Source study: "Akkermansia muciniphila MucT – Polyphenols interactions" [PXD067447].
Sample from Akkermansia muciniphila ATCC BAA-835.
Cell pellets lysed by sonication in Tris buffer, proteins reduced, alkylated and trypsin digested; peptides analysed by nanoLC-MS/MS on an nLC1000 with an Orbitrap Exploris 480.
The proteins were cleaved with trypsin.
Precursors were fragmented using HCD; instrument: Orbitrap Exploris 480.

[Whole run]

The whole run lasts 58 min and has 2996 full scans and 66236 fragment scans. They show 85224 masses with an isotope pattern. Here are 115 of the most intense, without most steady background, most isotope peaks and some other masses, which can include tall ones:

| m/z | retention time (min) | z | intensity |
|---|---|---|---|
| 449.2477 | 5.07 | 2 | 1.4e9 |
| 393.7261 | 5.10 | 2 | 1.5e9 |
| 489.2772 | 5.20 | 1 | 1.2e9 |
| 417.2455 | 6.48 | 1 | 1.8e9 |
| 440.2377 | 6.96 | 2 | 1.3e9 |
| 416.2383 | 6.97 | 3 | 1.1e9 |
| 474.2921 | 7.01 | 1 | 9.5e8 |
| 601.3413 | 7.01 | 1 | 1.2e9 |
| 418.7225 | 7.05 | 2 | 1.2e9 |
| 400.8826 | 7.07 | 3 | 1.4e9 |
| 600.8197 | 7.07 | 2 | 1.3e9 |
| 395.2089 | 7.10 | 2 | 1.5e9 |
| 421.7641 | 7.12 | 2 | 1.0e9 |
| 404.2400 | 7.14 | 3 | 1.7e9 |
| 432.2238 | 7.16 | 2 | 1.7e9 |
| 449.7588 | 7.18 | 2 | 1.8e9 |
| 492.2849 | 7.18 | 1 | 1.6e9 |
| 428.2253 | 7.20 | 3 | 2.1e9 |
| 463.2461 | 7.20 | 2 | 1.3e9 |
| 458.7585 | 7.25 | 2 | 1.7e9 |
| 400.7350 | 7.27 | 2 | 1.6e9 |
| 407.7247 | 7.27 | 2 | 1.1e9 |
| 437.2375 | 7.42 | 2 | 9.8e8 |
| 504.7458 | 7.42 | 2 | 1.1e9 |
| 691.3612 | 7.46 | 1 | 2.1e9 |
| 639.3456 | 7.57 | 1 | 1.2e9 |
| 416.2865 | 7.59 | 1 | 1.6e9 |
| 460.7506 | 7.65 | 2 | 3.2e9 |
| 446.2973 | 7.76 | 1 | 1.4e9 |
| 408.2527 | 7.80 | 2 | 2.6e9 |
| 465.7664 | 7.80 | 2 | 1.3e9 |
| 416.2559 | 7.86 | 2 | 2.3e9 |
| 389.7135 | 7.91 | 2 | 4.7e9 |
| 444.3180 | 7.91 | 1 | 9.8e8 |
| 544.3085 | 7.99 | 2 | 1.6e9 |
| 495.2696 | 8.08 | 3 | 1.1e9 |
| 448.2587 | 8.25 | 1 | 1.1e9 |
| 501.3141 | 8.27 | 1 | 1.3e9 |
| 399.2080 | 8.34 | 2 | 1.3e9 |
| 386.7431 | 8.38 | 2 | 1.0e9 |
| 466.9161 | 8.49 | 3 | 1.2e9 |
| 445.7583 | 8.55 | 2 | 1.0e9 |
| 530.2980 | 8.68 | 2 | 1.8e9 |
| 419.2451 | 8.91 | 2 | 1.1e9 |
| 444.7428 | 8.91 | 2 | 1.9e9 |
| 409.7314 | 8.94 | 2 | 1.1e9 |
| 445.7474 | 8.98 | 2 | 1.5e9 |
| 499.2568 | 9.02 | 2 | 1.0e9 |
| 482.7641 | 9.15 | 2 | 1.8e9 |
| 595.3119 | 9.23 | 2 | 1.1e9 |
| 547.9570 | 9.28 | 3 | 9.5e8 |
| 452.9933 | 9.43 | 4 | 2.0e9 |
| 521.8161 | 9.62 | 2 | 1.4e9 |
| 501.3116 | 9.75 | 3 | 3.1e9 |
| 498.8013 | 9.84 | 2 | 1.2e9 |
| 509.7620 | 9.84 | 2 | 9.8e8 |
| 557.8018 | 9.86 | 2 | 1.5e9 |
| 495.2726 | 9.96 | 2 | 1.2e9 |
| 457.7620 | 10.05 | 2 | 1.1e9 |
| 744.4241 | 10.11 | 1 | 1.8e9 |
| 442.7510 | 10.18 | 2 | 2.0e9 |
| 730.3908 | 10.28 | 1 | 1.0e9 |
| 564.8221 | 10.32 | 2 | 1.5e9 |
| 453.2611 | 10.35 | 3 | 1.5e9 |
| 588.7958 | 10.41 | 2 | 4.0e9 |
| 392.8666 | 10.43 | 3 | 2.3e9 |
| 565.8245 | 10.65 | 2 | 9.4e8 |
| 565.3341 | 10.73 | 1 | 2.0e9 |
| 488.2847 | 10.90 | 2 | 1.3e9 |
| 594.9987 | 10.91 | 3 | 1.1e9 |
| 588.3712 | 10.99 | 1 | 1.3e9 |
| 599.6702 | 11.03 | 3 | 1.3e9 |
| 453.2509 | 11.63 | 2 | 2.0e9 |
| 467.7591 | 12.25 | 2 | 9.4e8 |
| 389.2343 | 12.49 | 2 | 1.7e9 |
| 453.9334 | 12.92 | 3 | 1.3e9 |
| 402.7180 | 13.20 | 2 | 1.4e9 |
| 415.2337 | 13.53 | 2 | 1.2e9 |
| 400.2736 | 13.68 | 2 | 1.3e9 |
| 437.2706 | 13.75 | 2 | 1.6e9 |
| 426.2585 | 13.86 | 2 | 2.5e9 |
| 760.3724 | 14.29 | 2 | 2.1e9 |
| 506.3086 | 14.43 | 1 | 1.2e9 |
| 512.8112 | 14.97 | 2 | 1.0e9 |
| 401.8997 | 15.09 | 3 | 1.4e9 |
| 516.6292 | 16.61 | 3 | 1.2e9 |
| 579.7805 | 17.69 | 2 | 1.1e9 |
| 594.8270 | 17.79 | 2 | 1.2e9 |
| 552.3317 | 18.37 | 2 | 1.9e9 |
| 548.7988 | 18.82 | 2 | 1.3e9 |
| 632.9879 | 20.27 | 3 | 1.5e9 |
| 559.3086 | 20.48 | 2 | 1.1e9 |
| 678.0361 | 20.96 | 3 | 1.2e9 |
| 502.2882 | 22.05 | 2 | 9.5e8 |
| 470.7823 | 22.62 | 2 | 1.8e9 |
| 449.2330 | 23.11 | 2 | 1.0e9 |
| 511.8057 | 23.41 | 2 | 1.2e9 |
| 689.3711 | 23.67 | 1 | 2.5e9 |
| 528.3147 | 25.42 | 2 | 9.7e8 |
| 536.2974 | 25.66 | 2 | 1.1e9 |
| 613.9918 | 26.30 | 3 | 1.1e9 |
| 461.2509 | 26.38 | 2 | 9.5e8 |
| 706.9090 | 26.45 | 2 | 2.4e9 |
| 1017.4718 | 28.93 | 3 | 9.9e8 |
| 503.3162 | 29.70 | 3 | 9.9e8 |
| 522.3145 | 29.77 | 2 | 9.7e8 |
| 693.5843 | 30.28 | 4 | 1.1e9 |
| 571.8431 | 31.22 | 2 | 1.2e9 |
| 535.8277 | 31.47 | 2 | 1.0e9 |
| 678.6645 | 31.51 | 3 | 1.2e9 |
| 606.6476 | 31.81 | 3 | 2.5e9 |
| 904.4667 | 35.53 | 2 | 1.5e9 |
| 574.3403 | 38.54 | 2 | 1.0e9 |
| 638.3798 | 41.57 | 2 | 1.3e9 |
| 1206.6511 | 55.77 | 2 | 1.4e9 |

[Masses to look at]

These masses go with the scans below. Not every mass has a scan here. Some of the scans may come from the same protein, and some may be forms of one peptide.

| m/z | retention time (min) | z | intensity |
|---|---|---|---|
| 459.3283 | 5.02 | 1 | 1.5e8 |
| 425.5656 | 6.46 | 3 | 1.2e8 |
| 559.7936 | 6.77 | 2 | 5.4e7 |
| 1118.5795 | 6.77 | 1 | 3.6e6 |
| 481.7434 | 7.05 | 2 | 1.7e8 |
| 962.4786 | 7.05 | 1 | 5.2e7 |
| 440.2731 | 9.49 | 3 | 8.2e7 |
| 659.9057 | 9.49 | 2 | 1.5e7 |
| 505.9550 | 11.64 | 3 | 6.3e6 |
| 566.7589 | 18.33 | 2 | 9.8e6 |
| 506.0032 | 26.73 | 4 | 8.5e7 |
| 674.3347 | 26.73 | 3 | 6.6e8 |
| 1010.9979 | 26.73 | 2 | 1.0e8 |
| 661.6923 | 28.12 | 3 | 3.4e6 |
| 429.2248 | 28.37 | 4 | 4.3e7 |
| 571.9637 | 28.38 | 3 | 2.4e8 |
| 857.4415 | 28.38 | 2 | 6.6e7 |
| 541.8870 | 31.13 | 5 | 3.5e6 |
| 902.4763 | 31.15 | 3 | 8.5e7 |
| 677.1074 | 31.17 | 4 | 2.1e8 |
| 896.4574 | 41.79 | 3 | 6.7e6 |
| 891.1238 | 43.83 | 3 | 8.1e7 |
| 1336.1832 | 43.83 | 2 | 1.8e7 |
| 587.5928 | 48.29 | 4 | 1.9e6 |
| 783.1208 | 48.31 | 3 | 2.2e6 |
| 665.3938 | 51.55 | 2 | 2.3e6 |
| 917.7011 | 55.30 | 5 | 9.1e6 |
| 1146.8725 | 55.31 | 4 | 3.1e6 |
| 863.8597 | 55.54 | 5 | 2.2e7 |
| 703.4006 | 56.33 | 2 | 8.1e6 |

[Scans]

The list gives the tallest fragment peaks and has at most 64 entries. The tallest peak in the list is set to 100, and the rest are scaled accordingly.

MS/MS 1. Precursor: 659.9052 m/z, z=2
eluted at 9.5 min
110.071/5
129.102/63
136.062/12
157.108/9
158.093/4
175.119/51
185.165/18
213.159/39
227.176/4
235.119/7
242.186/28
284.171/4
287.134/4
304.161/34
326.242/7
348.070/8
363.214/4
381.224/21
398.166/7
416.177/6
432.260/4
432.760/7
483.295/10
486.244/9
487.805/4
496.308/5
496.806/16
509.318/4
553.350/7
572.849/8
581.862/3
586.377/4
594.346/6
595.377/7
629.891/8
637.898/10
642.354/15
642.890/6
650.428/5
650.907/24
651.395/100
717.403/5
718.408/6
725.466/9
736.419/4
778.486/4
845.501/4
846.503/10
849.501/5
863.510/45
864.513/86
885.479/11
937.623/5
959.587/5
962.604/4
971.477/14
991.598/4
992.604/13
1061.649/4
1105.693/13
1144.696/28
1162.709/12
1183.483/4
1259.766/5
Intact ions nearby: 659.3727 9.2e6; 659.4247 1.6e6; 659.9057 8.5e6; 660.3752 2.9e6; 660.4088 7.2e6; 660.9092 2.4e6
Candidate: RTVIALAPHGKR
Reliability: very high
Other possibilities: none found
Identified fragments: 651.395 = prec-NH3++, 175.119 = y1, 1144.696 = b11, 650.907 = prec-H2O++, 381.224 = y7-NH3++, 1162.709 = y11, 157.108 = y1-H2O, 725.466 = b7, 572.849 = b11++, 594.346 = y5, 959.587 = b9, 849.501 = y8, 110.071 = immonium H, 962.604 = y9, 158.093 = y1-NH3, 1061.649 = y10, 581.862 = y11++

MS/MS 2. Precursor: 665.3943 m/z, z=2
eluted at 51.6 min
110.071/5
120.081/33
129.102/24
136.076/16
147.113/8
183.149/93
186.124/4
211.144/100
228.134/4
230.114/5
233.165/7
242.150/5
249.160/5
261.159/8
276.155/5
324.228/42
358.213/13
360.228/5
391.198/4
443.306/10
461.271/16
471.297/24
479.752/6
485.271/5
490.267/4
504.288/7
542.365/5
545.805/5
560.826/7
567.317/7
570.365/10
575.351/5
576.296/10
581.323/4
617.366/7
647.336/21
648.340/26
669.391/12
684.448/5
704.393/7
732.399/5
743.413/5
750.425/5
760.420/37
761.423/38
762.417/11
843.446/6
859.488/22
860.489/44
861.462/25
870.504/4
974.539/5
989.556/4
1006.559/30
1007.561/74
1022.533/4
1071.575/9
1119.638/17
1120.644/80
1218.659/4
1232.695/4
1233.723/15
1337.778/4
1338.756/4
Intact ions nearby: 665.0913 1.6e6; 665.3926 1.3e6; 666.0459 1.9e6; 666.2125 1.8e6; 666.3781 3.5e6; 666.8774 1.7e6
Candidate: PLLFVLADGKEK
Reliability: very high
Other possibilities: none found
Identified fragments: 211.144 = b2, 183.149 = a2, 324.228 = b3, 760.420 = y7, 120.081 = immonium F, 1006.559 = y9, 471.297 = b4, 129.102 = y1-H2O, 859.488 = y8, 647.336 = y6, 1119.638 = y10, 461.271 = y4, 570.365 = b5, 576.296 = y5, 261.159 = internal LF, 147.113 = y1, 233.165 = internal LF-CO, 276.155 = y2, 360.228 = internal LFV, 186.124 = internal GK

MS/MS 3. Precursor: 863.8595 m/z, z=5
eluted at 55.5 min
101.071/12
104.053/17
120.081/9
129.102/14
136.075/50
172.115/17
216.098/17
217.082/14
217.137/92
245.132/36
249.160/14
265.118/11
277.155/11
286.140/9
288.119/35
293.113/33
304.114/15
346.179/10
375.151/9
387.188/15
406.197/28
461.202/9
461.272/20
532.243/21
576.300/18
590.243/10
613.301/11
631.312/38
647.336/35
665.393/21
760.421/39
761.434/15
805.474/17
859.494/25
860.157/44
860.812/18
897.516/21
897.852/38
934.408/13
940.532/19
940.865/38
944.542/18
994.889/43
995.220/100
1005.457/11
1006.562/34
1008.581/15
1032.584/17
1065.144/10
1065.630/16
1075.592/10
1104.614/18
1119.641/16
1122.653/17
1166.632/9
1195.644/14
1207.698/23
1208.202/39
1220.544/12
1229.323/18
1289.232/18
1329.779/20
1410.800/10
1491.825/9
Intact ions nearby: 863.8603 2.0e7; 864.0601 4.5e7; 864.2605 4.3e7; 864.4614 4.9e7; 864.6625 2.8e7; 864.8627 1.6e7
Relative to scan 2, this peptide measures about 2985.49 Da heavier. Shared peaks include scan 2's y4, y5, y6, y7, y8, y9 and y10.
Candidate: MLTDAVTSDASQIYELYGIDIKPKWFPLLFVLADGKEK
Reliability: very high
Other possibilities: none found
Identified fragments: 995.220 = y25+++ 13C, 217.137 = a2, 136.075 = immonium Y, 994.889 = y25+++, 1208.202 = y21++ 13C, 760.421 = y7, 897.852 = y23+++ 13C, 940.865 = y24+++ 13C, 631.312 = b6, 245.132 = b2, 288.119 = internal TDA, 647.336 = y6, 1006.562 = y9, 293.113 = internal YE, 406.197 = internal IYE, 859.494 = y8, 1207.698 = y21++, 897.516 = y23+++, 665.393 = y12++, 532.243 = b5, 461.272 = y4, 1329.779 = y12, 940.532 = y24+++, 944.542 = y16++, 1289.232 = y22++, 576.300 = y5, 104.053 = immonium M, 216.098 = internal SQ, 1122.653 = y19++, 805.474 = y21+++, 1032.584 = y26+++, 1119.641 = y10, 1008.581 = y17++, 387.188 = internal TDAV, 304.114 = internal TSD, 129.102 = y1-H2O, 249.160 = internal IY-CO, 217.082 = internal TD, 101.071 = immonium Q, 1220.544 = b12, 613.301 = b6-H2O, 1005.457 = b10, 265.118 = internal YE-CO, 277.155 = internal IY, 346.179 = b3, 375.151 = internal TSDA, 1491.825 = y25++, 120.081 = immonium F, 286.140 = internal DAV, 461.202 = b4

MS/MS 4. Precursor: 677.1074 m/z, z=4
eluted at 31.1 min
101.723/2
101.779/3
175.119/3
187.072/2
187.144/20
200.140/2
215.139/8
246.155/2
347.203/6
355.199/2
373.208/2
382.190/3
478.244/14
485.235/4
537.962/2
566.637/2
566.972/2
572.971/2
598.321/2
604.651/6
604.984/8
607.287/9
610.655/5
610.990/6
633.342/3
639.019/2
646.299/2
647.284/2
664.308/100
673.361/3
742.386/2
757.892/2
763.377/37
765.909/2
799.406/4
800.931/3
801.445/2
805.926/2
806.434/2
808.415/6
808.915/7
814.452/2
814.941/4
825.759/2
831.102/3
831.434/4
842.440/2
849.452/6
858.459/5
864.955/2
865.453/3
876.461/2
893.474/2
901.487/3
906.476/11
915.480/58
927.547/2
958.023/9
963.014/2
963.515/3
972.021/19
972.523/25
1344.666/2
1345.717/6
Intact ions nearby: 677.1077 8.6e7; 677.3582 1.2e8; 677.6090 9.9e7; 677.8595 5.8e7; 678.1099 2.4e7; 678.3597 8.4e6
Candidate: TITGIAKEIGHSHPSVSNIVGEMTAR
Reliability: very high
Other possibilities: none found
Identified fragments: 664.308 = y6, 915.480 = b18++, 763.377 = y7, 972.523 = b19++ 13C, 187.144 = a2, 972.021 = b19++, 478.244 = y4, 906.476 = b18-H2O++, 607.287 = y5, 215.139 = b2, 610.990 = b18+++ 13C, 347.203 = y3, 849.452 = b17-H2O++, 1345.717 = b13, 610.655 = b18+++, 858.459 = b17++, 814.941 = b16++, 831.434 = y24+++ 13C, 485.235 = internal PSVSN, 673.361 = b13++, 382.190 = y7++, 175.119 = y1, 963.515 = b19-NH3++, 831.102 = y24+++, 876.461 = y8, 647.284 = y6-NH3, 806.434 = b16-NH3++, 963.014 = b19-H2O++, 646.299 = y6-H2O, 373.208 = b4, 246.155 = y2, 187.072 = internal GE, 200.140 = internal AK, 598.321 = internal PSVSNI, 355.199 = b4-H2O, 927.547 = b9

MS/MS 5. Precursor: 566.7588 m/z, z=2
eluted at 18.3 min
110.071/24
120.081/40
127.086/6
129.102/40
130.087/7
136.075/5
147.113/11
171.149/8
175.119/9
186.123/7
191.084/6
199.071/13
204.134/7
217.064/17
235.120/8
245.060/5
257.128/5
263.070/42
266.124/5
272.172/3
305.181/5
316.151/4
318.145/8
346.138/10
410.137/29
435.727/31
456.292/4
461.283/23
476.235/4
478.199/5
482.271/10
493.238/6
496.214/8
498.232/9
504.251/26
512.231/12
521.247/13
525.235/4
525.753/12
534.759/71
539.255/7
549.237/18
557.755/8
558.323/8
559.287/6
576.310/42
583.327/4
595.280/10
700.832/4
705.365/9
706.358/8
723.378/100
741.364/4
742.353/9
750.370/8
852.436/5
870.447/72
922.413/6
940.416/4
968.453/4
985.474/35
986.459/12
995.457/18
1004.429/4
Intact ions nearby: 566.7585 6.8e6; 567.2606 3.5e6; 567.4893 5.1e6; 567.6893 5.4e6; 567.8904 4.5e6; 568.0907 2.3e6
Candidate: M(+15.99)DFFDRTGK
Reliability: very high
Other possibilities: none found
Identified fragments: 723.378 = y6, 870.447 = y7, 534.759 = prec-CH4SO++, 576.310 = y5, 263.070 = b2, 120.081 = immonium F, 129.102 = y1-H2O, 985.474 = y8, 435.727 = y7++, 410.137 = b3, 461.283 = y4, 199.071 = b2-CH4SO, 147.113 = y1, 346.138 = b3-CH4SO, 705.365 = y6-H2O, 706.358 = y6-NH3, 557.755 = prec-H2O++, 204.134 = y2, 130.087 = y1-NH3, 186.123 = y2-H2O, 493.238 = y8++, 559.287 = y5-NH3, 852.436 = y7-H2O, 305.181 = y3, 245.060 = b2-H2O, 968.453 = y8-NH3

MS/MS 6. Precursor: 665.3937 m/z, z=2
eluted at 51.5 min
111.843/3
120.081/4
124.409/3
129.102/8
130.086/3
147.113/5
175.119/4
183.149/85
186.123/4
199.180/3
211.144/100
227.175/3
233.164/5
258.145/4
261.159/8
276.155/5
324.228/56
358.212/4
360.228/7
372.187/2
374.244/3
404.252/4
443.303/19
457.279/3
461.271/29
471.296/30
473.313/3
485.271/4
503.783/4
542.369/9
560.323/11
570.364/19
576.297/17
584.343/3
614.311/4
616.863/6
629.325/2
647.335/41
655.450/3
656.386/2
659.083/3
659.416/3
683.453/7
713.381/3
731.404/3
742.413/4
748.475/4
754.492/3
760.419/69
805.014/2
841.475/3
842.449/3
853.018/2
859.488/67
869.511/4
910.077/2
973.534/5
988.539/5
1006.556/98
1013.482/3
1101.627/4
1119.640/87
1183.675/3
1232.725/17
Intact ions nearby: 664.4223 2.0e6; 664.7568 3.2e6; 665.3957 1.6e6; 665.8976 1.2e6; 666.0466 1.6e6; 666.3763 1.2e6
The same precursor as scan 2 and at about the same time. The peaks in common include that scan's y2, y4, y5, y6, y7, y8, y9 and y10.
Candidate: PLLFVLADGKEK
Reliability: very high
Other possibilities: none found
Identified fragments: 211.144 = b2, 1006.556 = y9, 1119.640 = y10, 183.149 = a2, 760.419 = y7, 859.488 = y8, 324.228 = b3, 647.335 = y6, 471.296 = b4, 461.271 = y4, 570.364 = b5, 443.303 = a4, 576.297 = y5, 1232.725 = y11, 560.323 = y10++, 542.369 = a5, 129.102 = y1-H2O, 261.159 = internal LF, 683.453 = b6, 360.228 = internal LFV, 616.863 = y11++, 276.155 = y2, 233.164 = internal LF-CO, 147.113 = y1, 988.539 = y9-H2O, 503.783 = y9++, 1101.627 = y10-H2O, 120.081 = immonium F, 742.413 = y7-H2O, 404.252 = y3, 869.511 = b8, 258.145 = y2-H2O, 186.123 = internal GK, 227.175 = internal LL, 841.475 = y8-H2O, 199.180 = internal LL-CO, 655.450 = a6, 1183.675 = b11, 473.313 = internal LLFV, 754.492 = b7, 374.244 = internal LLF, 130.086 = y1-NH3, 629.325 = y6-H2O, 372.187 = internal ADGK, 656.386 = prec-H2O++

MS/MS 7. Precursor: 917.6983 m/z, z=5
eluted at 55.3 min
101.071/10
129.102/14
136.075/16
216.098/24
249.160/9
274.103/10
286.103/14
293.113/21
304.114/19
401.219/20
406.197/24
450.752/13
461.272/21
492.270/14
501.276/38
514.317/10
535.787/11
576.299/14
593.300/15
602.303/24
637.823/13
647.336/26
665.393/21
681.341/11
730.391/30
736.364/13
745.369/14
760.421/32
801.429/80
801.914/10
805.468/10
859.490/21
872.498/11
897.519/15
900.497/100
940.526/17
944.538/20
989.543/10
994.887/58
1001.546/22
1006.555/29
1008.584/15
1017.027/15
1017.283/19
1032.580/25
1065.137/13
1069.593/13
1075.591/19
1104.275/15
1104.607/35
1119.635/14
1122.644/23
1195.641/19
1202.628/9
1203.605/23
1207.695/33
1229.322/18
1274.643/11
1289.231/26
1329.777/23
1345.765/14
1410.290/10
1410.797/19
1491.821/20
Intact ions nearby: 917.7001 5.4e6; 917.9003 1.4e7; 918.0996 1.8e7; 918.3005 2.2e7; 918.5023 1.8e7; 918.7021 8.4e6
Compared with scan 3, the neutral mass is about 269.19 Da heavier. Shared peaks include that scan's y21++, y21+++, y22++, y23+++, y24+++, y25++, y25+++ and y26+++. Shifted by that mass: that scan's b2 to 514.317 (b4 here), b4 to 730.391 (b6 here), b5 to 801.429 (b7 here), b6 to 900.497 (b8 here), b10 to 1274.643 (b12 here).
Candidate: LRMLTDAVTSDASQIYELYGIDIKPKWFPLLFVLADGKEK
Reliability: very high
Other possibilities: none found
Identified fragments: 900.497 = b8, 801.429 = b7, 994.887 = y25+++, 501.276 = b9++, 1104.607 = y28+++ 13C, 1207.695 = y21++, 760.421 = y7, 730.391 = b6, 1006.555 = y9, 1289.231 = y22++, 647.336 = y6, 1032.580 = y26+++, 406.197 = internal IYE, 602.303 = b11++, 216.098 = internal SQ, 1203.605 = b11, 1122.644 = y19++, 1329.777 = y12, 1001.546 = b9, 461.272 = y4, 293.113 = internal YE, 859.490 = y8, 665.393 = y12++, 401.219 = b7++, 1491.821 = y25++, 944.538 = y16++, 1410.797 = y24++ 13C, 304.114 = internal TSD, 940.526 = y24+++, 136.075 = immonium Y, 1008.584 = y17++, 593.300 = b11-H2O++, 1104.275 = y28+++, 897.519 = y23+++, 129.102 = y1-H2O, 492.270 = b9-H2O++, 745.369 = b14++, 286.103 = internal TSD-H2O, 576.299 = y5, 1119.635 = y10, 1345.765 = y23++, 450.752 = b8++, 637.823 = b12++, 736.364 = b14-H2O++, 1065.137 = y18++, 681.341 = b13++, 1274.643 = b12, 535.787 = b10-H2O++, 872.498 = a8, 1410.290 = y24++, 274.103 = internal SDA, 101.071 = immonium Q, 805.468 = y21+++, 514.317 = b4, 801.914 = b15++

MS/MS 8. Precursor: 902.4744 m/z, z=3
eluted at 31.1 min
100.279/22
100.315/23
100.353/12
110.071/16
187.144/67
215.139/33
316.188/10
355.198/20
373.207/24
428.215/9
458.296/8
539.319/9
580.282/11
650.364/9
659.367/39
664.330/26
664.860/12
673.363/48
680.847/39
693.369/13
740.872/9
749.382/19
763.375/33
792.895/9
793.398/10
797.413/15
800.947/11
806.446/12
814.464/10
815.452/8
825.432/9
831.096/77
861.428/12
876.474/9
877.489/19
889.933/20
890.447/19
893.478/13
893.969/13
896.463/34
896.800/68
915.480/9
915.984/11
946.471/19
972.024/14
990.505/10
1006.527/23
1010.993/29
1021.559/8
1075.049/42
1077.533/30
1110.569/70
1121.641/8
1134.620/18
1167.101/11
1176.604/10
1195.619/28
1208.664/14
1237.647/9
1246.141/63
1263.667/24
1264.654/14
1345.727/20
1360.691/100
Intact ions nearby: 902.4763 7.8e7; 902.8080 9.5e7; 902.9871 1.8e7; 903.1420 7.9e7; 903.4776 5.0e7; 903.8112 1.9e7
Same neutral mass as scan 4, in a different charge state and at about the same time. Shared peaks include scan 4's b4, b13, b13++, b18++, b19++, y7, y8 and y24+++.
Candidate: TITGIAKEIGHSHPSVSNIVGEMTAR
Reliability: very high
Other possibilities: none found
Identified fragments: 1360.691 = y13, 831.096 = y24+++, 1110.569 = y21++, 896.800 = prec-NH3+++, 187.144 = a2, 1246.141 = y24++, 673.363 = b13++, 1075.049 = y20++, 680.847 = y13++, 896.463 = prec-H2O+++, 215.139 = b2, 763.375 = y7, 1077.533 = y10, 1010.993 = y19++, 1195.619 = y23++, 373.207 = b4, 889.933 = y17++, 1345.727 = b13, 355.198 = b4-H2O, 749.382 = y14++, 946.471 = y18++, 110.071 = immonium H, 797.413 = y23+++, 972.024 = b19++, 1208.664 = b12, 664.860 = b13-NH3++, 861.428 = y16++, 1167.101 = y22++, 915.984 = b18++ 13C, 814.464 = b8, 990.505 = y9, 1176.604 = y11, 793.398 = y15++ 13C, 316.188 = b3, 1237.647 = y24-NH3++, 740.872 = y14-NH3++, 792.895 = y15++, 539.319 = b6-H2O, 876.474 = y8, 915.480 = b18++, 1121.641 = b11, 1021.559 = b20++
Likely co-fragmented peptide: AGALDLEKEAILQNYR, charge 2, m/z 902.49; its peaks: 428.215 = b5, 580.282 = y4, 693.369 = y5, 877.489 = y7, 1006.527 = y8, 1134.620 = y9, 1263.667 = y10

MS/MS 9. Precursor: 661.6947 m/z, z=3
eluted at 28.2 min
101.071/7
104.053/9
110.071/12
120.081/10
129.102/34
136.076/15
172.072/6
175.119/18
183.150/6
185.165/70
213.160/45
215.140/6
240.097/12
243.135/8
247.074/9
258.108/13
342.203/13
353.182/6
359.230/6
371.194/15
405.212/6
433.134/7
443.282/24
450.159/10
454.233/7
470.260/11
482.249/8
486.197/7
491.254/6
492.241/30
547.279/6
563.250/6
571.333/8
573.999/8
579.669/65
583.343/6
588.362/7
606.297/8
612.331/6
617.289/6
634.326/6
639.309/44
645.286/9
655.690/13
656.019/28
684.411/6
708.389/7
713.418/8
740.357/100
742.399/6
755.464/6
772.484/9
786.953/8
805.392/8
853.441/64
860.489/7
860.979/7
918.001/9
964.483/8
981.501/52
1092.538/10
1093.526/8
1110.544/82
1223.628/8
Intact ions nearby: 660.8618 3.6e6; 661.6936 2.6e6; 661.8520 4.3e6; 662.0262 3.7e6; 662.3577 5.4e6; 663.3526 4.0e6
Candidate: MDFFDRTGKIAIGSRLR
Reliability: high
Other possibilities: none found
Identified fragments: 579.669 = y15+++, 656.019 = prec-NH3+++, 443.282 = y8++, 175.119 = y1, 655.690 = prec-H2O+++, 120.081 = immonium F, 104.053 = immonium M, 772.484 = y7, 247.074 = b2, 918.001 = y16-NH3++, 713.418 = y13-NH3++, 606.297 = b10++, 786.953 = y14-NH3++, 571.333 = y5-NH3, 588.362 = y5, 860.489 = y15-NH3++, 684.411 = y6-NH3, 755.464 = y7-NH3

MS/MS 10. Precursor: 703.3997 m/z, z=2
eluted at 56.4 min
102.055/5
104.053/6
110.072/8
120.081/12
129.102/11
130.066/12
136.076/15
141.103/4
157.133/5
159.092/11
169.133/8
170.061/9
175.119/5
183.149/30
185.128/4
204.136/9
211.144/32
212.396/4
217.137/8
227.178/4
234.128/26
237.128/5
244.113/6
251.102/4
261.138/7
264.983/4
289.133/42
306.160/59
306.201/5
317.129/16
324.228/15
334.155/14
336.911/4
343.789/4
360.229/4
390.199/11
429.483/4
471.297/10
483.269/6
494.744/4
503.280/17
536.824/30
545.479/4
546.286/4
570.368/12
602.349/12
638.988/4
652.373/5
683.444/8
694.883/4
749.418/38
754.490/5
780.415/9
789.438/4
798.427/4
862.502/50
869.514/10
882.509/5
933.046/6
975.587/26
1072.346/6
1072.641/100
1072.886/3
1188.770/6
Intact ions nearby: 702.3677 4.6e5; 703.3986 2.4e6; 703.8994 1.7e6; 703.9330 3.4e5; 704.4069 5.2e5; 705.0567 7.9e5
Candidate: WFPLLFVLADGK
Reliability: very high
Other possibilities: none found
Identified fragments: 1072.641 = y10, 306.160 = a2, 862.502 = y8, 749.418 = y7, 211.144 = internal PL, 536.824 = y10++, 183.149 = internal PL-CO, 975.587 = y9, 503.280 = y5, 324.228 = internal PLL, 334.155 = b2, 120.081 = immonium F, 602.349 = y6, 570.368 = internal PLLFV, 129.102 = y1-H2O, 159.092 = immonium W, 390.199 = y4, 471.297 = internal FPLL, 204.136 = y2, 157.133 = internal LA-CO, 360.229 = internal LFV, 694.883 = prec-NH3++, 185.128 = internal LA

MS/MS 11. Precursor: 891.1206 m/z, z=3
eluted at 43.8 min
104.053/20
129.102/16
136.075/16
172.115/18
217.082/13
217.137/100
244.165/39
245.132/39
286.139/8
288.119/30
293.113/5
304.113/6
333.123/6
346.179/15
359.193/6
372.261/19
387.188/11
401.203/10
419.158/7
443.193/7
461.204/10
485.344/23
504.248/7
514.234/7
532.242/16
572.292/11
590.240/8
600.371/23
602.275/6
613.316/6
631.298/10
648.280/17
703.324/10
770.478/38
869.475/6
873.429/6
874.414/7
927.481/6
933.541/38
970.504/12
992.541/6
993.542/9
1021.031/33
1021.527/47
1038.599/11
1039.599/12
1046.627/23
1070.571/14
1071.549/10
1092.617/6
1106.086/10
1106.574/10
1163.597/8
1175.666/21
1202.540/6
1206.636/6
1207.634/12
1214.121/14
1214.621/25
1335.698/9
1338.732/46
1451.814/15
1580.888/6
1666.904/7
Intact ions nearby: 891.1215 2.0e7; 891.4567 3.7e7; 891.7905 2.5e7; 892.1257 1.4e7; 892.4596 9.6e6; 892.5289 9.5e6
Relative to scan 3, this peptide measures about 1643.92 Da lighter. The peaks in common include scan 3's b2, b3, b4 and b5.
Candidate: MLTDAVTSDASQIYELYGIDIKPK
Reliability: very high
Other possibilities: none found
Identified fragments: 217.137 = a2, 1021.527 = y18++ 13C, 1338.732 = y11, 245.132 = b2, 244.165 = y2, 933.541 = y8, 770.478 = y7, 1021.031 = y18++, 288.119 = internal TDA, 1214.621 = y22++ 13C, 600.371 = y5, 485.344 = y4, 1046.627 = y9, 1175.666 = y10, 104.053 = immonium M, 372.261 = y3, 532.242 = b5, 129.102 = y1-H2O, 136.075 = immonium Y, 1451.814 = y12, 346.179 = b3, 1214.121 = y22++, 1070.571 = y19++, 217.082 = internal TD, 970.504 = y17++, 387.188 = internal TDAV, 461.204 = b4, 1106.086 = y20++, 401.203 = internal LTDA, 286.139 = internal DAV, 1163.597 = y21++, 514.234 = b5-H2O, 504.248 = a5, 1666.904 = y14, 443.193 = b4-H2O, 869.475 = y15++, 359.193 = internal AVTS, 1202.540 = b12-H2O, 304.113 = internal TSD, 293.113 = internal YE

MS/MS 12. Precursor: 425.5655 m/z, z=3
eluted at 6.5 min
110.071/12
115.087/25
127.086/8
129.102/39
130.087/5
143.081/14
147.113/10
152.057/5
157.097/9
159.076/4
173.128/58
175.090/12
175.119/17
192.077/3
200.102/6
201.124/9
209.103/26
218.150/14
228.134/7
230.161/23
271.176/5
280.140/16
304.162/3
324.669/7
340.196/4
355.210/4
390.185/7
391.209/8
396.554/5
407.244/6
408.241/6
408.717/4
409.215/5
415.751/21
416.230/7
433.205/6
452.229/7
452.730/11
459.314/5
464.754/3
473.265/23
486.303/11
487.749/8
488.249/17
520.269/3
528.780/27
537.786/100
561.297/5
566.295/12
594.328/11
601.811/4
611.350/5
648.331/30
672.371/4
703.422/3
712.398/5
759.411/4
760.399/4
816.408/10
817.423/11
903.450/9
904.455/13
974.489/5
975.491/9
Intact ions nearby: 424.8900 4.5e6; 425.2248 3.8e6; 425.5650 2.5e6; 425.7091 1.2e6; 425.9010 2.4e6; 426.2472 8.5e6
Candidate: SLEDQKDKRR
Reliability: very high
Other possibilities: none found
Identified fragments: 537.786 = y8++, 173.128 = a2, 528.780 = y8-H2O++, 230.161 = y3++, 473.265 = y7++, 415.751 = y6++, 175.119 = y1, 594.328 = y9++, 201.124 = b2, 459.314 = y3, 396.554 = y9+++, 464.754 = y7-NH3++
Likely co-fragmented peptide: AAGVASGSGEPNKK, charge 3, m/z 424.89; its peaks: 143.081 = b2, 147.113 = y1, 200.102 = b3, 486.303 = y4, 672.371 = y6, 903.450 = y9, 974.489 = y10

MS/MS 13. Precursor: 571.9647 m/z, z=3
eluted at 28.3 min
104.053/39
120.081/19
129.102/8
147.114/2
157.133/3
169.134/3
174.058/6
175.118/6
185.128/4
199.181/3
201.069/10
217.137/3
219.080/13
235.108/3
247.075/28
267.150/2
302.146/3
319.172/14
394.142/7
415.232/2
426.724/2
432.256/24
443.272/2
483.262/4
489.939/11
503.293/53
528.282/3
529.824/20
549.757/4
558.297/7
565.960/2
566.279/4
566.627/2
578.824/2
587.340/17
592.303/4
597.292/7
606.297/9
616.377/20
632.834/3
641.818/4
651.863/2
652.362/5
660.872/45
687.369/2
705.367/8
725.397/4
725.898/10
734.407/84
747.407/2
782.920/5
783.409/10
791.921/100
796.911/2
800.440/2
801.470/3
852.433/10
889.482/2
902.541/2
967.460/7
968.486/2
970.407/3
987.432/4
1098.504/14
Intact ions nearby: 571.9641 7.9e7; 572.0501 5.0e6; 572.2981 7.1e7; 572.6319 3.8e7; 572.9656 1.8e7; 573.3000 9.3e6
Against scan 9, this peptide measures about 269.19 Da lighter. The peaks in common include that scan's b2, b10++ and y1. Shifted by that mass, divided by the ion's charge: that scan's y5 to 319.172 (y3 here), y7 to 503.293 (y5 here), y15+++ to 489.939 (y13+++ here).
Candidate: MDFFDRTGKIAIGSR
Reliability: very high
Other possibilities: none found
Identified fragments: 791.921 = y14++, 734.407 = y13++, 503.293 = y5, 660.872 = y12++, 104.053 = immonium M, 247.075 = b2, 432.256 = y4, 616.377 = y6, 529.824 = y10++, 120.081 = immonium F, 587.340 = y11++, 1098.504 = b9, 319.172 = y3, 219.080 = a2, 489.939 = y13+++, 783.409 = y14-NH3++, 725.898 = y13-NH3++, 606.297 = b10++, 394.142 = b3, 597.292 = b10-H2O++, 175.118 = y1, 782.920 = y14-H2O++, 652.362 = y12-NH3++, 185.128 = internal IA, 725.397 = y13-H2O++, 549.757 = b9++, 641.818 = b11++, 528.282 = y14+++, 157.133 = internal IA-CO, 302.146 = y3-NH3, 970.407 = b8, 565.960 = prec-H2O+++, 651.863 = y12-H2O++, 443.272 = internal RTGK, 578.824 = y11-NH3++, 902.541 = y9, 415.232 = y4-NH3

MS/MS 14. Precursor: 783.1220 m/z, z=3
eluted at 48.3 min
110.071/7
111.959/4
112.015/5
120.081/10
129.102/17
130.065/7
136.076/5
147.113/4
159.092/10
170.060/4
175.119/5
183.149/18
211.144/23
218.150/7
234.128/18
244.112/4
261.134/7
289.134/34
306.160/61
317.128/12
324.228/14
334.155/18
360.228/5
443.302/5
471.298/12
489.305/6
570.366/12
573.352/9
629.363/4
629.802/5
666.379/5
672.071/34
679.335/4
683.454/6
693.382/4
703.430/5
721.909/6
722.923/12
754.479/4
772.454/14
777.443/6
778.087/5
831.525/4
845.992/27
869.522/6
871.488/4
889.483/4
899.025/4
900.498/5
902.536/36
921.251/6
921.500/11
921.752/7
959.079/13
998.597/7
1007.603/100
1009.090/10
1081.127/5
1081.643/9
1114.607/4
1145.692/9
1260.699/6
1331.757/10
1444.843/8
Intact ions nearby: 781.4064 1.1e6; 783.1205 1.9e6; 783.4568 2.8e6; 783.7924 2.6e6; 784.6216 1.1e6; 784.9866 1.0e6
Compared with scan 10, this peptide measures about 941.56 Da heavier. Recurring here: scan 10's b2. Shifted by that mass, divided by the ion's charge: that scan's y2 to 1145.692 (y11 here), y4 to 1331.757 (y13 here), y5 to 1444.843 (y14 here), y10++ to 1007.603 (y19++ here).
Candidate: WFPLLFVLADGKEKTITGIAK
Reliability: very high
Other possibilities: none found
Identified fragments: 1007.603 = y19++, 306.160 = a2, 902.536 = y17++, 672.071 = y19+++, 845.992 = y16++, 211.144 = internal PL, 183.149 = internal PL-CO, 334.155 = b2, 129.102 = y1-H2O, 772.454 = y15++, 324.228 = internal PLL, 959.079 = y18++, 722.923 = y14++, 570.366 = internal PLLFV, 471.298 = y5-H2O, 159.092 = immonium W, 120.081 = immonium F, 1331.757 = y13, 573.352 = y11++, 1145.692 = y11, 1444.843 = y14, 998.597 = b8-H2O, 218.150 = y2, 777.443 = prec-NH3+++, 489.305 = y5, 1260.699 = y12, 683.454 = internal PLLFVL, 360.228 = internal LFV, 666.379 = y13++, 1081.127 = y20++, 703.430 = y7, 147.113 = y1, 831.525 = y8

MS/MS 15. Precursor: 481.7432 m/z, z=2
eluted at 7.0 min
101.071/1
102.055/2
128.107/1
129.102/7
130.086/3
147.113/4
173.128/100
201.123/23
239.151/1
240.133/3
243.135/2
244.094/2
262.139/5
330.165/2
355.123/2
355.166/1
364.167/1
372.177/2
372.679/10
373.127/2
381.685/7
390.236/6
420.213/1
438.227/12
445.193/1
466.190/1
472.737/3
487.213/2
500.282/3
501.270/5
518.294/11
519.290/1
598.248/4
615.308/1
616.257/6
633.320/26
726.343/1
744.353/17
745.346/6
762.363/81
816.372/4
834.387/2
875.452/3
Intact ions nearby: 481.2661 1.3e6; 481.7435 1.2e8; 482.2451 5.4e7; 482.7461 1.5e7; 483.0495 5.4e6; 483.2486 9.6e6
Against scan 12, the neutral mass is about 312.20 Da lighter. Recurring here: that scan's b2. Shifted by that mass, divided by the ion's charge: that scan's y3 to 147.113 (y1 here), y8++ to 381.685 (y6++ here), y9++ to 438.227 (y7++ here).
Candidate: SLEDQKDK
Reliability: very high
Other possibilities: none found
Identified fragments: 173.128 = a2, 762.363 = y6, 633.320 = y5, 201.123 = b2, 744.353 = y6-H2O, 438.227 = y7++, 518.294 = y4, 372.679 = y6-H2O++, 129.102 = y1-H2O, 381.685 = y6++, 390.236 = y3, 262.139 = y2, 501.270 = y4-NH3, 816.372 = b7, 147.113 = y1, 472.737 = prec-H2O++, 130.086 = y1-NH3, 875.452 = y7, 500.282 = y4-H2O, 487.213 = internal DQKD, 102.055 = immonium E, 243.135 = internal LE, 330.165 = b3, 244.094 = internal DQ, 615.308 = y5-H2O, 101.071 = immonium Q, 445.193 = b4

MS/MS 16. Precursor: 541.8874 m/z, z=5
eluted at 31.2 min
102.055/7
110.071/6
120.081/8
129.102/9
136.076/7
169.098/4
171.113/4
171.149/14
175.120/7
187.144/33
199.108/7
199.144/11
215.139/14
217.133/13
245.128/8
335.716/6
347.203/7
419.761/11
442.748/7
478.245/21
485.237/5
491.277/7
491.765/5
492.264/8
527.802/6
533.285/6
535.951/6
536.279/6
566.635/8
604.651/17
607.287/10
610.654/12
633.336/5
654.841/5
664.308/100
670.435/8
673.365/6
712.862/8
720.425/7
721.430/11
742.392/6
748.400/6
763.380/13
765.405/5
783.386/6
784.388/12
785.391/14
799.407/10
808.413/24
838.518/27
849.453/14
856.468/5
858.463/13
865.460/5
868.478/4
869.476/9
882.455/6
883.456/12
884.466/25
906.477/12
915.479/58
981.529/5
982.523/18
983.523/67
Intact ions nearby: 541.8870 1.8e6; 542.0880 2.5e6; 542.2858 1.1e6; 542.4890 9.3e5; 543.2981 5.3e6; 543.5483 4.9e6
Same neutral mass as scan 4, in a different charge state and at about the same time. Recurring here: scan 4's b18++, b18+++, y1, y3, y4, y5, y6 and y7.
Candidate: TITGIAKEIGHSHPSVSNIVGEMTAR
Reliability: high
Other possibilities: none found
Identified fragments: 664.308 = y6, 915.479 = b18++, 187.144 = a2, 478.245 = y4, 849.453 = b17-H2O++, 215.139 = b2, 763.380 = y7, 858.463 = b17++, 610.654 = b18+++, 784.388 = y15-NH3++, 906.477 = b18-H2O++, 607.287 = y5, 175.120 = y1, 347.203 = y3, 102.055 = immonium E, 110.071 = immonium H, 673.365 = b13++, 485.237 = internal PSVSN, 765.405 = b15++, 171.113 = internal GI

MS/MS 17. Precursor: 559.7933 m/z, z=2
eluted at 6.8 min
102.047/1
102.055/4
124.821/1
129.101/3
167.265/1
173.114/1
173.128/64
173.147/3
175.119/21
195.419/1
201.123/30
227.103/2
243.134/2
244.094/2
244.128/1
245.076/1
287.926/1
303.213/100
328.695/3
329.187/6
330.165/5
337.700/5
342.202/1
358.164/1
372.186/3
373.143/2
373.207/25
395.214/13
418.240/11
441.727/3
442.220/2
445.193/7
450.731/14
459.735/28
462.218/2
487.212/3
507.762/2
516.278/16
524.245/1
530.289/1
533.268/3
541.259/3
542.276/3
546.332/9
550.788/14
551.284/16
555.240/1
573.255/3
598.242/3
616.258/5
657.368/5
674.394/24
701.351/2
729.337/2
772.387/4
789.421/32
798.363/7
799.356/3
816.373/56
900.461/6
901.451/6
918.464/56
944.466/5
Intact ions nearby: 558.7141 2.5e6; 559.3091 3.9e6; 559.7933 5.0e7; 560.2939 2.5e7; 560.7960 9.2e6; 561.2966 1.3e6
Compared with scan 15, the neutral mass is about 156.10 Da heavier. Shared peaks include that scan's b2, b3, b4 and b7. Moved by the same mass: that scan's y1 to 303.213 (y2 here), y2 to 418.240 (y3 here), y3 to 546.332 (y4 here), y4 to 674.394 (y5 here), y5 to 789.421 (y6 here).
Candidate: SLEDQKDKR
Reliability: very high
Other possibilities: none found
Identified fragments: 303.213 = y2, 173.128 = a2, 816.373 = b7, 918.464 = y7, 789.421 = y6, 201.123 = b2, 459.735 = y7++, 674.394 = y5, 175.119 = y1, 516.278 = y8++, 551.284 = prec-NH3++, 450.731 = y7-H2O++, 550.788 = prec-H2O++, 395.214 = y6++, 418.240 = y3, 546.332 = y4, 445.193 = b4, 798.363 = b7-H2O, 900.461 = y7-H2O, 329.187 = y5-NH3++, 330.165 = b3, 657.368 = y5-NH3, 337.700 = y5++, 944.466 = b8, 772.387 = y6-NH3, 102.055 = immonium E, 487.212 = internal DQKD, 328.695 = y5-H2O++, 372.186 = internal DQK, 573.255 = b5, 507.762 = y8-NH3++, 244.094 = internal DQ, 701.351 = b6, 243.134 = internal LE, 245.076 = internal ED, 555.240 = b5-H2O, 244.128 = internal KD

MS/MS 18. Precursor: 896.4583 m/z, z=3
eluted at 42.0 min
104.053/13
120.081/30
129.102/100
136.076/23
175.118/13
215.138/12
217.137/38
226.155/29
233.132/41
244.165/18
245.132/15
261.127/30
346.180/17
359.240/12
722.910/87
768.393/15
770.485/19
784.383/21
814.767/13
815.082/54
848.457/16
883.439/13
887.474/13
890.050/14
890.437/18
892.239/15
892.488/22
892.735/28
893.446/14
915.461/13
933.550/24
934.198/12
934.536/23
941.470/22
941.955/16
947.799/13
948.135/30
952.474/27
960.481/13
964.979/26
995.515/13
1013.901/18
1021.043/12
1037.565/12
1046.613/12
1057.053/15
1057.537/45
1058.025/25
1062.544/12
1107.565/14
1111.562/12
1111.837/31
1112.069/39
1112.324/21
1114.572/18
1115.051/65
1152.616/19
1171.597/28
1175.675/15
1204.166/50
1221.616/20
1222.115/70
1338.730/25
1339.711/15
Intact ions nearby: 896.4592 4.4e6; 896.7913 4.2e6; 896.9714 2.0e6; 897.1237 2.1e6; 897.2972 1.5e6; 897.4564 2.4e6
Against scan 11, this peptide measures about 16.01 Da heavier. The peaks in common include that scan's y2, y7, y8, y9, y10, y11 and y18++.
Candidate: M(+15.99)LTDAVTSDASQIYELYGIDIKPK
Reliability: high
Other possibilities: none found
Identified fragments: 129.102 = y1-H2O, 233.132 = a2, 261.127 = b2, 226.155 = y2-H2O, 1338.730 = y11, 933.550 = y8, 136.076 = immonium Y, 770.485 = y7, 890.437 = prec-H2O+++, 244.165 = y2, 1175.675 = y10, 104.053 = immonium M, 1021.043 = y18++, 1046.613 = y9

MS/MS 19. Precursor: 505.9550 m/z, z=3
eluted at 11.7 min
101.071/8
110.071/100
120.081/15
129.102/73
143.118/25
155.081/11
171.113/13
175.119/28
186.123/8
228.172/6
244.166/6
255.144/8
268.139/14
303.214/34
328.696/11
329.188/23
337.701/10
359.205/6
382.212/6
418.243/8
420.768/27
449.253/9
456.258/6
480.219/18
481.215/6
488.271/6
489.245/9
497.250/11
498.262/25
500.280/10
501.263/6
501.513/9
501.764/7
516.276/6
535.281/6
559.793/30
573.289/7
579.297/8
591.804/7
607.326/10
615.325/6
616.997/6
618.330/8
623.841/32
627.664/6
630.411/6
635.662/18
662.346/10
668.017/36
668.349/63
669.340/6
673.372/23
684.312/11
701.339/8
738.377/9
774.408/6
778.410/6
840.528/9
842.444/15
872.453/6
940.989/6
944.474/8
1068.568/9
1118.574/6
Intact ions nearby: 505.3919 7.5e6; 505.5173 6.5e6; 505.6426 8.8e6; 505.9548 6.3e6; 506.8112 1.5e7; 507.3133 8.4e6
Relative to scan 17, this peptide measures about 397.27 Da heavier. The peaks in common include that scan's y1, y2, y3, y5++ and y8++.
Candidate: GLVKSLEDQKDKR
Reliability: very high
Other possibilities: none found
Identified fragments: 303.214 = y2, 623.841 = y10++, 559.793 = y9++, 175.119 = y1, 143.118 = a2, 329.188 = y5-NH3++, 673.372 = y11++, 171.113 = b2, 328.696 = y5-H2O++, 500.280 = prec-NH3+++, 607.326 = b11++, 337.701 = y5++, 449.253 = y11+++, 418.243 = y3, 101.071 = immonium Q, 615.325 = y10-NH3++, 1118.574 = y9, 516.276 = y8++

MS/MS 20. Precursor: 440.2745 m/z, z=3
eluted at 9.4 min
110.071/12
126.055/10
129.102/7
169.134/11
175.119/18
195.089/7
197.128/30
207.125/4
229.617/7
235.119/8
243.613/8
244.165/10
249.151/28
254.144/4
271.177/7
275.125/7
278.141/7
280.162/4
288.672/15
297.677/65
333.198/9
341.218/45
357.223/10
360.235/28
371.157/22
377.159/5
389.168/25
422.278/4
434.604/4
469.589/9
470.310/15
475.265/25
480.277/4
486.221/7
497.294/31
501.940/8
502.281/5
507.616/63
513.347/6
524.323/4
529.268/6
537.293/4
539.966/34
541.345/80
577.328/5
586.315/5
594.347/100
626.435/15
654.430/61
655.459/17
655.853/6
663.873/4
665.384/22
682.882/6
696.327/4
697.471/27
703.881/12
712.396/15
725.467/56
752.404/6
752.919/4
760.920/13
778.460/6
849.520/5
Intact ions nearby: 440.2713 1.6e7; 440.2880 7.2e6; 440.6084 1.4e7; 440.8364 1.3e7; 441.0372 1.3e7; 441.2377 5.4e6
The same neutral mass as scan 1, at another charge and at about the same time. Shared peaks include scan 1's b7, y1 and y5.
Candidate: RTVIALAPHGKR
Reliability: very high
Other possibilities: none found
Identified fragments: 594.347 = y5, 541.345 = b5, 297.677 = y5++, 654.430 = b6, 725.467 = b7, 497.294 = y4, 249.151 = y4++, 360.235 = y3, 697.471 = a7, 665.384 = y6, 175.119 = y1, 470.310 = b4, 626.435 = a6, 110.071 = immonium H, 357.223 = b3, 333.198 = y6++, 235.119 = internal PH, 195.089 = internal HG, 271.177 = b5++, 513.347 = a5, 778.460 = y7, 207.125 = internal PH-CO, 524.323 = b5-NH3

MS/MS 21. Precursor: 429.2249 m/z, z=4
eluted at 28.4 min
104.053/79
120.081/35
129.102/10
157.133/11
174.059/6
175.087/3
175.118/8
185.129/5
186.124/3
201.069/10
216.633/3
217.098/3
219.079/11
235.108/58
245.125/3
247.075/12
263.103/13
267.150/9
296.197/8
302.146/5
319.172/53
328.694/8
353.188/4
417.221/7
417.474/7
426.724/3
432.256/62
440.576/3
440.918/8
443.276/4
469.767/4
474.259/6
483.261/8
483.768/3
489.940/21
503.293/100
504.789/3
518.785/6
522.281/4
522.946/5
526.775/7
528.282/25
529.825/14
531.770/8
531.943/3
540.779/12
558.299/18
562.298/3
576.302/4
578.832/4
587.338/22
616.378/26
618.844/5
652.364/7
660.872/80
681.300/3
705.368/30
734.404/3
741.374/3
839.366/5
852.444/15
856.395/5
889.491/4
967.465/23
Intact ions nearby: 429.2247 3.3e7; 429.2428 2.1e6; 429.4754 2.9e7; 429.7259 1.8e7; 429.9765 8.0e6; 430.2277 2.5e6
Same neutral mass as scan 13, at another charge and at about the same time. Recurring here: scan 13's y5, y6, y10++, y11++, y12++, y13++, y13+++ and y14+++.
Candidate: MDFFDRTGKIAIGSR
Reliability: very high
Other possibilities: none found
Identified fragments: 503.293 = y5, 660.872 = y12++, 104.053 = immonium M, 432.256 = y4, 235.108 = internal DF-CO, 319.172 = y3, 120.081 = immonium F, 616.378 = y6, 528.282 = y14+++, 587.338 = y11++, 489.940 = y13+++, 529.825 = y10++, 263.103 = internal DF, 247.075 = b2, 157.133 = internal IA-CO, 219.079 = a2, 440.918 = y12+++, 175.118 = y1, 652.364 = y12-NH3++, 185.129 = internal IA, 302.146 = y3-NH3, 443.276 = internal RTGK, 245.125 = y2-NH3, 216.633 = y4++, 734.404 = y13++, 186.124 = internal GK

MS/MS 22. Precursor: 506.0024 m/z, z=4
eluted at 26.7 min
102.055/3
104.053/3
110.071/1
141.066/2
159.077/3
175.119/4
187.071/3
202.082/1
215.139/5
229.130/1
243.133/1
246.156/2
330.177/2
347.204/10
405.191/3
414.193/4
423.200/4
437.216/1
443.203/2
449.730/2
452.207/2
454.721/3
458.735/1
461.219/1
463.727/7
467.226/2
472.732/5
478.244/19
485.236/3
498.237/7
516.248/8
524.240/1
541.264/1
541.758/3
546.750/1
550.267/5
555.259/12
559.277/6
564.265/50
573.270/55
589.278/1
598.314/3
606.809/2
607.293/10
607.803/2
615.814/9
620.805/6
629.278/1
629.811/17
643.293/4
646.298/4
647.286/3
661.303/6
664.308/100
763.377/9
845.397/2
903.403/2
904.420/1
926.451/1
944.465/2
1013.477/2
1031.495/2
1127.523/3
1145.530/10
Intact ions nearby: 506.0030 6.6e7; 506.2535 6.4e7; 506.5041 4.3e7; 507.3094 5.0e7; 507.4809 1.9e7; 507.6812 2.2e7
Compared with scan 4, this peptide measures about 684.42 Da lighter. Shared peaks include that scan's y1, y2, y3, y4, y5, y6 and y7. Shifted by that mass, divided by the ion's charge: that scan's b9 to 243.133 (b2 here), b13 to 661.303 (b6 here), b16++ to 472.732 (b9++ here), b17++ to 516.248 (b10++ here), b18++ to 573.270 (b11++ here).
Candidate: EIGHSHPSVSNIVGEMTAR
Reliability: very high
Other possibilities: none found
Identified fragments: 664.308 = y6, 573.270 = b11++, 564.265 = b11-H2O++, 478.244 = y4, 629.811 = b12++, 607.293 = y5, 1145.530 = b11, 347.204 = y3, 763.377 = y7, 516.248 = b10++, 463.727 = b9-H2O++, 620.805 = b12-H2O++, 661.303 = b6, 215.139 = a2, 472.732 = b9++, 643.293 = b6-H2O, 175.119 = y1, 646.298 = y6-H2O, 414.193 = b8-H2O++, 423.200 = b8++, 187.071 = internal GE, 647.286 = y6-NH3, 1127.523 = b11-H2O, 102.055 = a1, 485.236 = internal PSVSN, 159.077 = internal GE-CO, 104.053 = immonium M, 246.156 = y2, 1013.477 = b10-H2O, 944.465 = b9, 1031.495 = b10, 330.177 = y3-NH3, 845.397 = b8, 110.071 = immonium H, 202.082 = internal SN, 229.130 = y2-NH3, 437.216 = b4, 461.219 = y4-NH3, 589.278 = y5-H2O, 243.133 = b2, 524.240 = b5, 926.451 = b9-H2O

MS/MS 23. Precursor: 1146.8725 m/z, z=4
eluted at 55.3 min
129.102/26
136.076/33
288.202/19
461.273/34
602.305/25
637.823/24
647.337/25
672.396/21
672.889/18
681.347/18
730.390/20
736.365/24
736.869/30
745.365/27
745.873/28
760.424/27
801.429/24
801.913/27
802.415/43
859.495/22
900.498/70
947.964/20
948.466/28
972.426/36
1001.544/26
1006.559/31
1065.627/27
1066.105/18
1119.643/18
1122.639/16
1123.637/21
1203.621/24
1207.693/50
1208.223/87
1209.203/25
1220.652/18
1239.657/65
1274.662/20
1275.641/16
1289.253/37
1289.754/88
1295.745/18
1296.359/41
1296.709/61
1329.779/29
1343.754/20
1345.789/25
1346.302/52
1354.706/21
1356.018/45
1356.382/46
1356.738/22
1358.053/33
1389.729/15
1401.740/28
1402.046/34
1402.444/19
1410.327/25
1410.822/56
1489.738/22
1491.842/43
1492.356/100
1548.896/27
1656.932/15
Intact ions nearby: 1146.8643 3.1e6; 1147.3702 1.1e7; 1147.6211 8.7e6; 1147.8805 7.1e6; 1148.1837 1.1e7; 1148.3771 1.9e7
The same neutral mass as scan 7, at another charge and at about the same time. Shared peaks include scan 7's y8, y9, y10, y12, y19++, y21++, y23++ and y25++.
Candidate: LRMLTDAVTSDASQIYELYGIDIKPKWFPLLFVLADGKEK
Reliability: high
Other possibilities: none found
Identified fragments: 1492.356 = y25++ 13C, 900.498 = b8, 1346.302 = y23++ 13C, 1207.693 = y21++, 802.415 = b15++ 13C, 1491.842 = y25++, 461.273 = y4, 136.076 = immonium Y, 1006.559 = y9, 736.869 = b14-NH3++, 1329.779 = y12, 745.873 = b14++ 13C, 948.466 = b17++ 13C, 745.365 = b14++, 760.424 = y7, 801.913 = b15++, 129.102 = y1-H2O, 1001.544 = b9, 647.337 = y6, 1345.789 = y23++, 602.305 = b11++, 637.823 = b12++, 801.429 = b7, 1203.621 = b11, 736.365 = b14-H2O++, 1489.738 = b14, 859.495 = y8, 947.964 = b17++, 730.390 = b6, 1274.662 = b12, 1119.643 = y10, 681.347 = b13++, 1122.639 = y19++

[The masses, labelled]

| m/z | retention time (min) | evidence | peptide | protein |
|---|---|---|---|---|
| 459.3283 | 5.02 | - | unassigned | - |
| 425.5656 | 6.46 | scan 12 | SLEDQKDKRR | Transcriptional regulator, MarR family with acetyltransferase activity (B2UQD2) |
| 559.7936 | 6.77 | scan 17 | SLEDQKDKR | Transcriptional regulator, MarR family with acetyltransferase activity (B2UQD2) |
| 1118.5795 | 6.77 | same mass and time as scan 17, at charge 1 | SLEDQKDKR | Transcriptional regulator, MarR family with acetyltransferase activity (B2UQD2) |
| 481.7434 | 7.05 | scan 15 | SLEDQKDK | Transcriptional regulator, MarR family with acetyltransferase activity (B2UQD2) |
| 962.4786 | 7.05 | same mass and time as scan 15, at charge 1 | SLEDQKDK | Transcriptional regulator, MarR family with acetyltransferase activity (B2UQD2) |
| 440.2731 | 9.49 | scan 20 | RTVIALAPHGKR | Transcriptional regulator, MarR family with acetyltransferase activity (B2UQD2) |
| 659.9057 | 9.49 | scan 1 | RTVIALAPHGKR | Transcriptional regulator, MarR family with acetyltransferase activity (B2UQD2) |
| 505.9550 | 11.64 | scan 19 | GLVKSLEDQKDKR | Transcriptional regulator, MarR family with acetyltransferase activity (B2UQD2) |
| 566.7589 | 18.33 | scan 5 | M(+15.99)DFFDRTGK | Transcriptional regulator, MarR family with acetyltransferase activity (B2UQD2) |
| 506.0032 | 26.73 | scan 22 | EIGHSHPSVSNIVGEMTAR | Transcriptional regulator, MarR family with acetyltransferase activity (B2UQD2) |
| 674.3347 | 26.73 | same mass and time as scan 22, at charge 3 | EIGHSHPSVSNIVGEMTAR | Transcriptional regulator, MarR family with acetyltransferase activity (B2UQD2) |
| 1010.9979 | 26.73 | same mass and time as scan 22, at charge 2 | EIGHSHPSVSNIVGEMTAR | Transcriptional regulator, MarR family with acetyltransferase activity (B2UQD2) |
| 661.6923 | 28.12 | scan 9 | MDFFDRTGKIAIGSRLR | Transcriptional regulator, MarR family with acetyltransferase activity (B2UQD2) |
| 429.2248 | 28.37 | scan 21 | MDFFDRTGKIAIGSR | Transcriptional regulator, MarR family with acetyltransferase activity (B2UQD2) |
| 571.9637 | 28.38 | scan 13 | MDFFDRTGKIAIGSR | Transcriptional regulator, MarR family with acetyltransferase activity (B2UQD2) |
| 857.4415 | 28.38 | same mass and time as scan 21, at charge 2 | MDFFDRTGKIAIGSR | Transcriptional regulator, MarR family with acetyltransferase activity (B2UQD2) |
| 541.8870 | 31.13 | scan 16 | TITGIAKEIGHSHPSVSNIVGEMTAR | Transcriptional regulator, MarR family with acetyltransferase activity (B2UQD2) |
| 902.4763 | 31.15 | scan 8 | TITGIAKEIGHSHPSVSNIVGEMTAR | Transcriptional regulator, MarR family with acetyltransferase activity (B2UQD2) |
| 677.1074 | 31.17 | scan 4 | TITGIAKEIGHSHPSVSNIVGEMTAR | Transcriptional regulator, MarR family with acetyltransferase activity (B2UQD2) |
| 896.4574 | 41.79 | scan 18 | M(+15.99)LTDAVTSDASQIYELYGIDIKPK | Transcriptional regulator, MarR family with acetyltransferase activity (B2UQD2) |
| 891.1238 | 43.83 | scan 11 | MLTDAVTSDASQIYELYGIDIKPK | Transcriptional regulator, MarR family with acetyltransferase activity (B2UQD2) |
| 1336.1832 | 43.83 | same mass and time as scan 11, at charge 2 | MLTDAVTSDASQIYELYGIDIKPK | Transcriptional regulator, MarR family with acetyltransferase activity (B2UQD2) |
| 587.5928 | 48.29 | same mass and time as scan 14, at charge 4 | WFPLLFVLADGKEKTITGIAK | Transcriptional regulator, MarR family with acetyltransferase activity (B2UQD2) |
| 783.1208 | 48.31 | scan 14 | WFPLLFVLADGKEKTITGIAK | Transcriptional regulator, MarR family with acetyltransferase activity (B2UQD2) |
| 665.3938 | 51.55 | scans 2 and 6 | PLLFVLADGKEK | Transcriptional regulator, MarR family with acetyltransferase activity (B2UQD2) |
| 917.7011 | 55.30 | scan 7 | LRMLTDAVTSDASQIYELYGIDIKPKWFPLLFVLADGKEK | Transcriptional regulator, MarR family with acetyltransferase activity (B2UQD2) |
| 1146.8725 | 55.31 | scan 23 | LRMLTDAVTSDASQIYELYGIDIKPKWFPLLFVLADGKEK | Transcriptional regulator, MarR family with acetyltransferase activity (B2UQD2) |
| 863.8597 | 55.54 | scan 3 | MLTDAVTSDASQIYELYGIDIKPKWFPLLFVLADGKEK | Transcriptional regulator, MarR family with acetyltransferase activity (B2UQD2) |
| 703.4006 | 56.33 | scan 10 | WFPLLFVLADGK | Transcriptional regulator, MarR family with acetyltransferase activity (B2UQD2) |

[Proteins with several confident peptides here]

- Scans 1, 2, 3, 4, 5, 6, 7, 8, 9, 10, 11, 12, 13, 14, 15, 16, 17, 18, 19, 20, 21, 22 and 23: 16 peptides of Transcriptional regulator, MarR family with acetyltransferase activity (Amuc_0834, B2UQD2). These scans cover residues 1-106 of its 318 residues.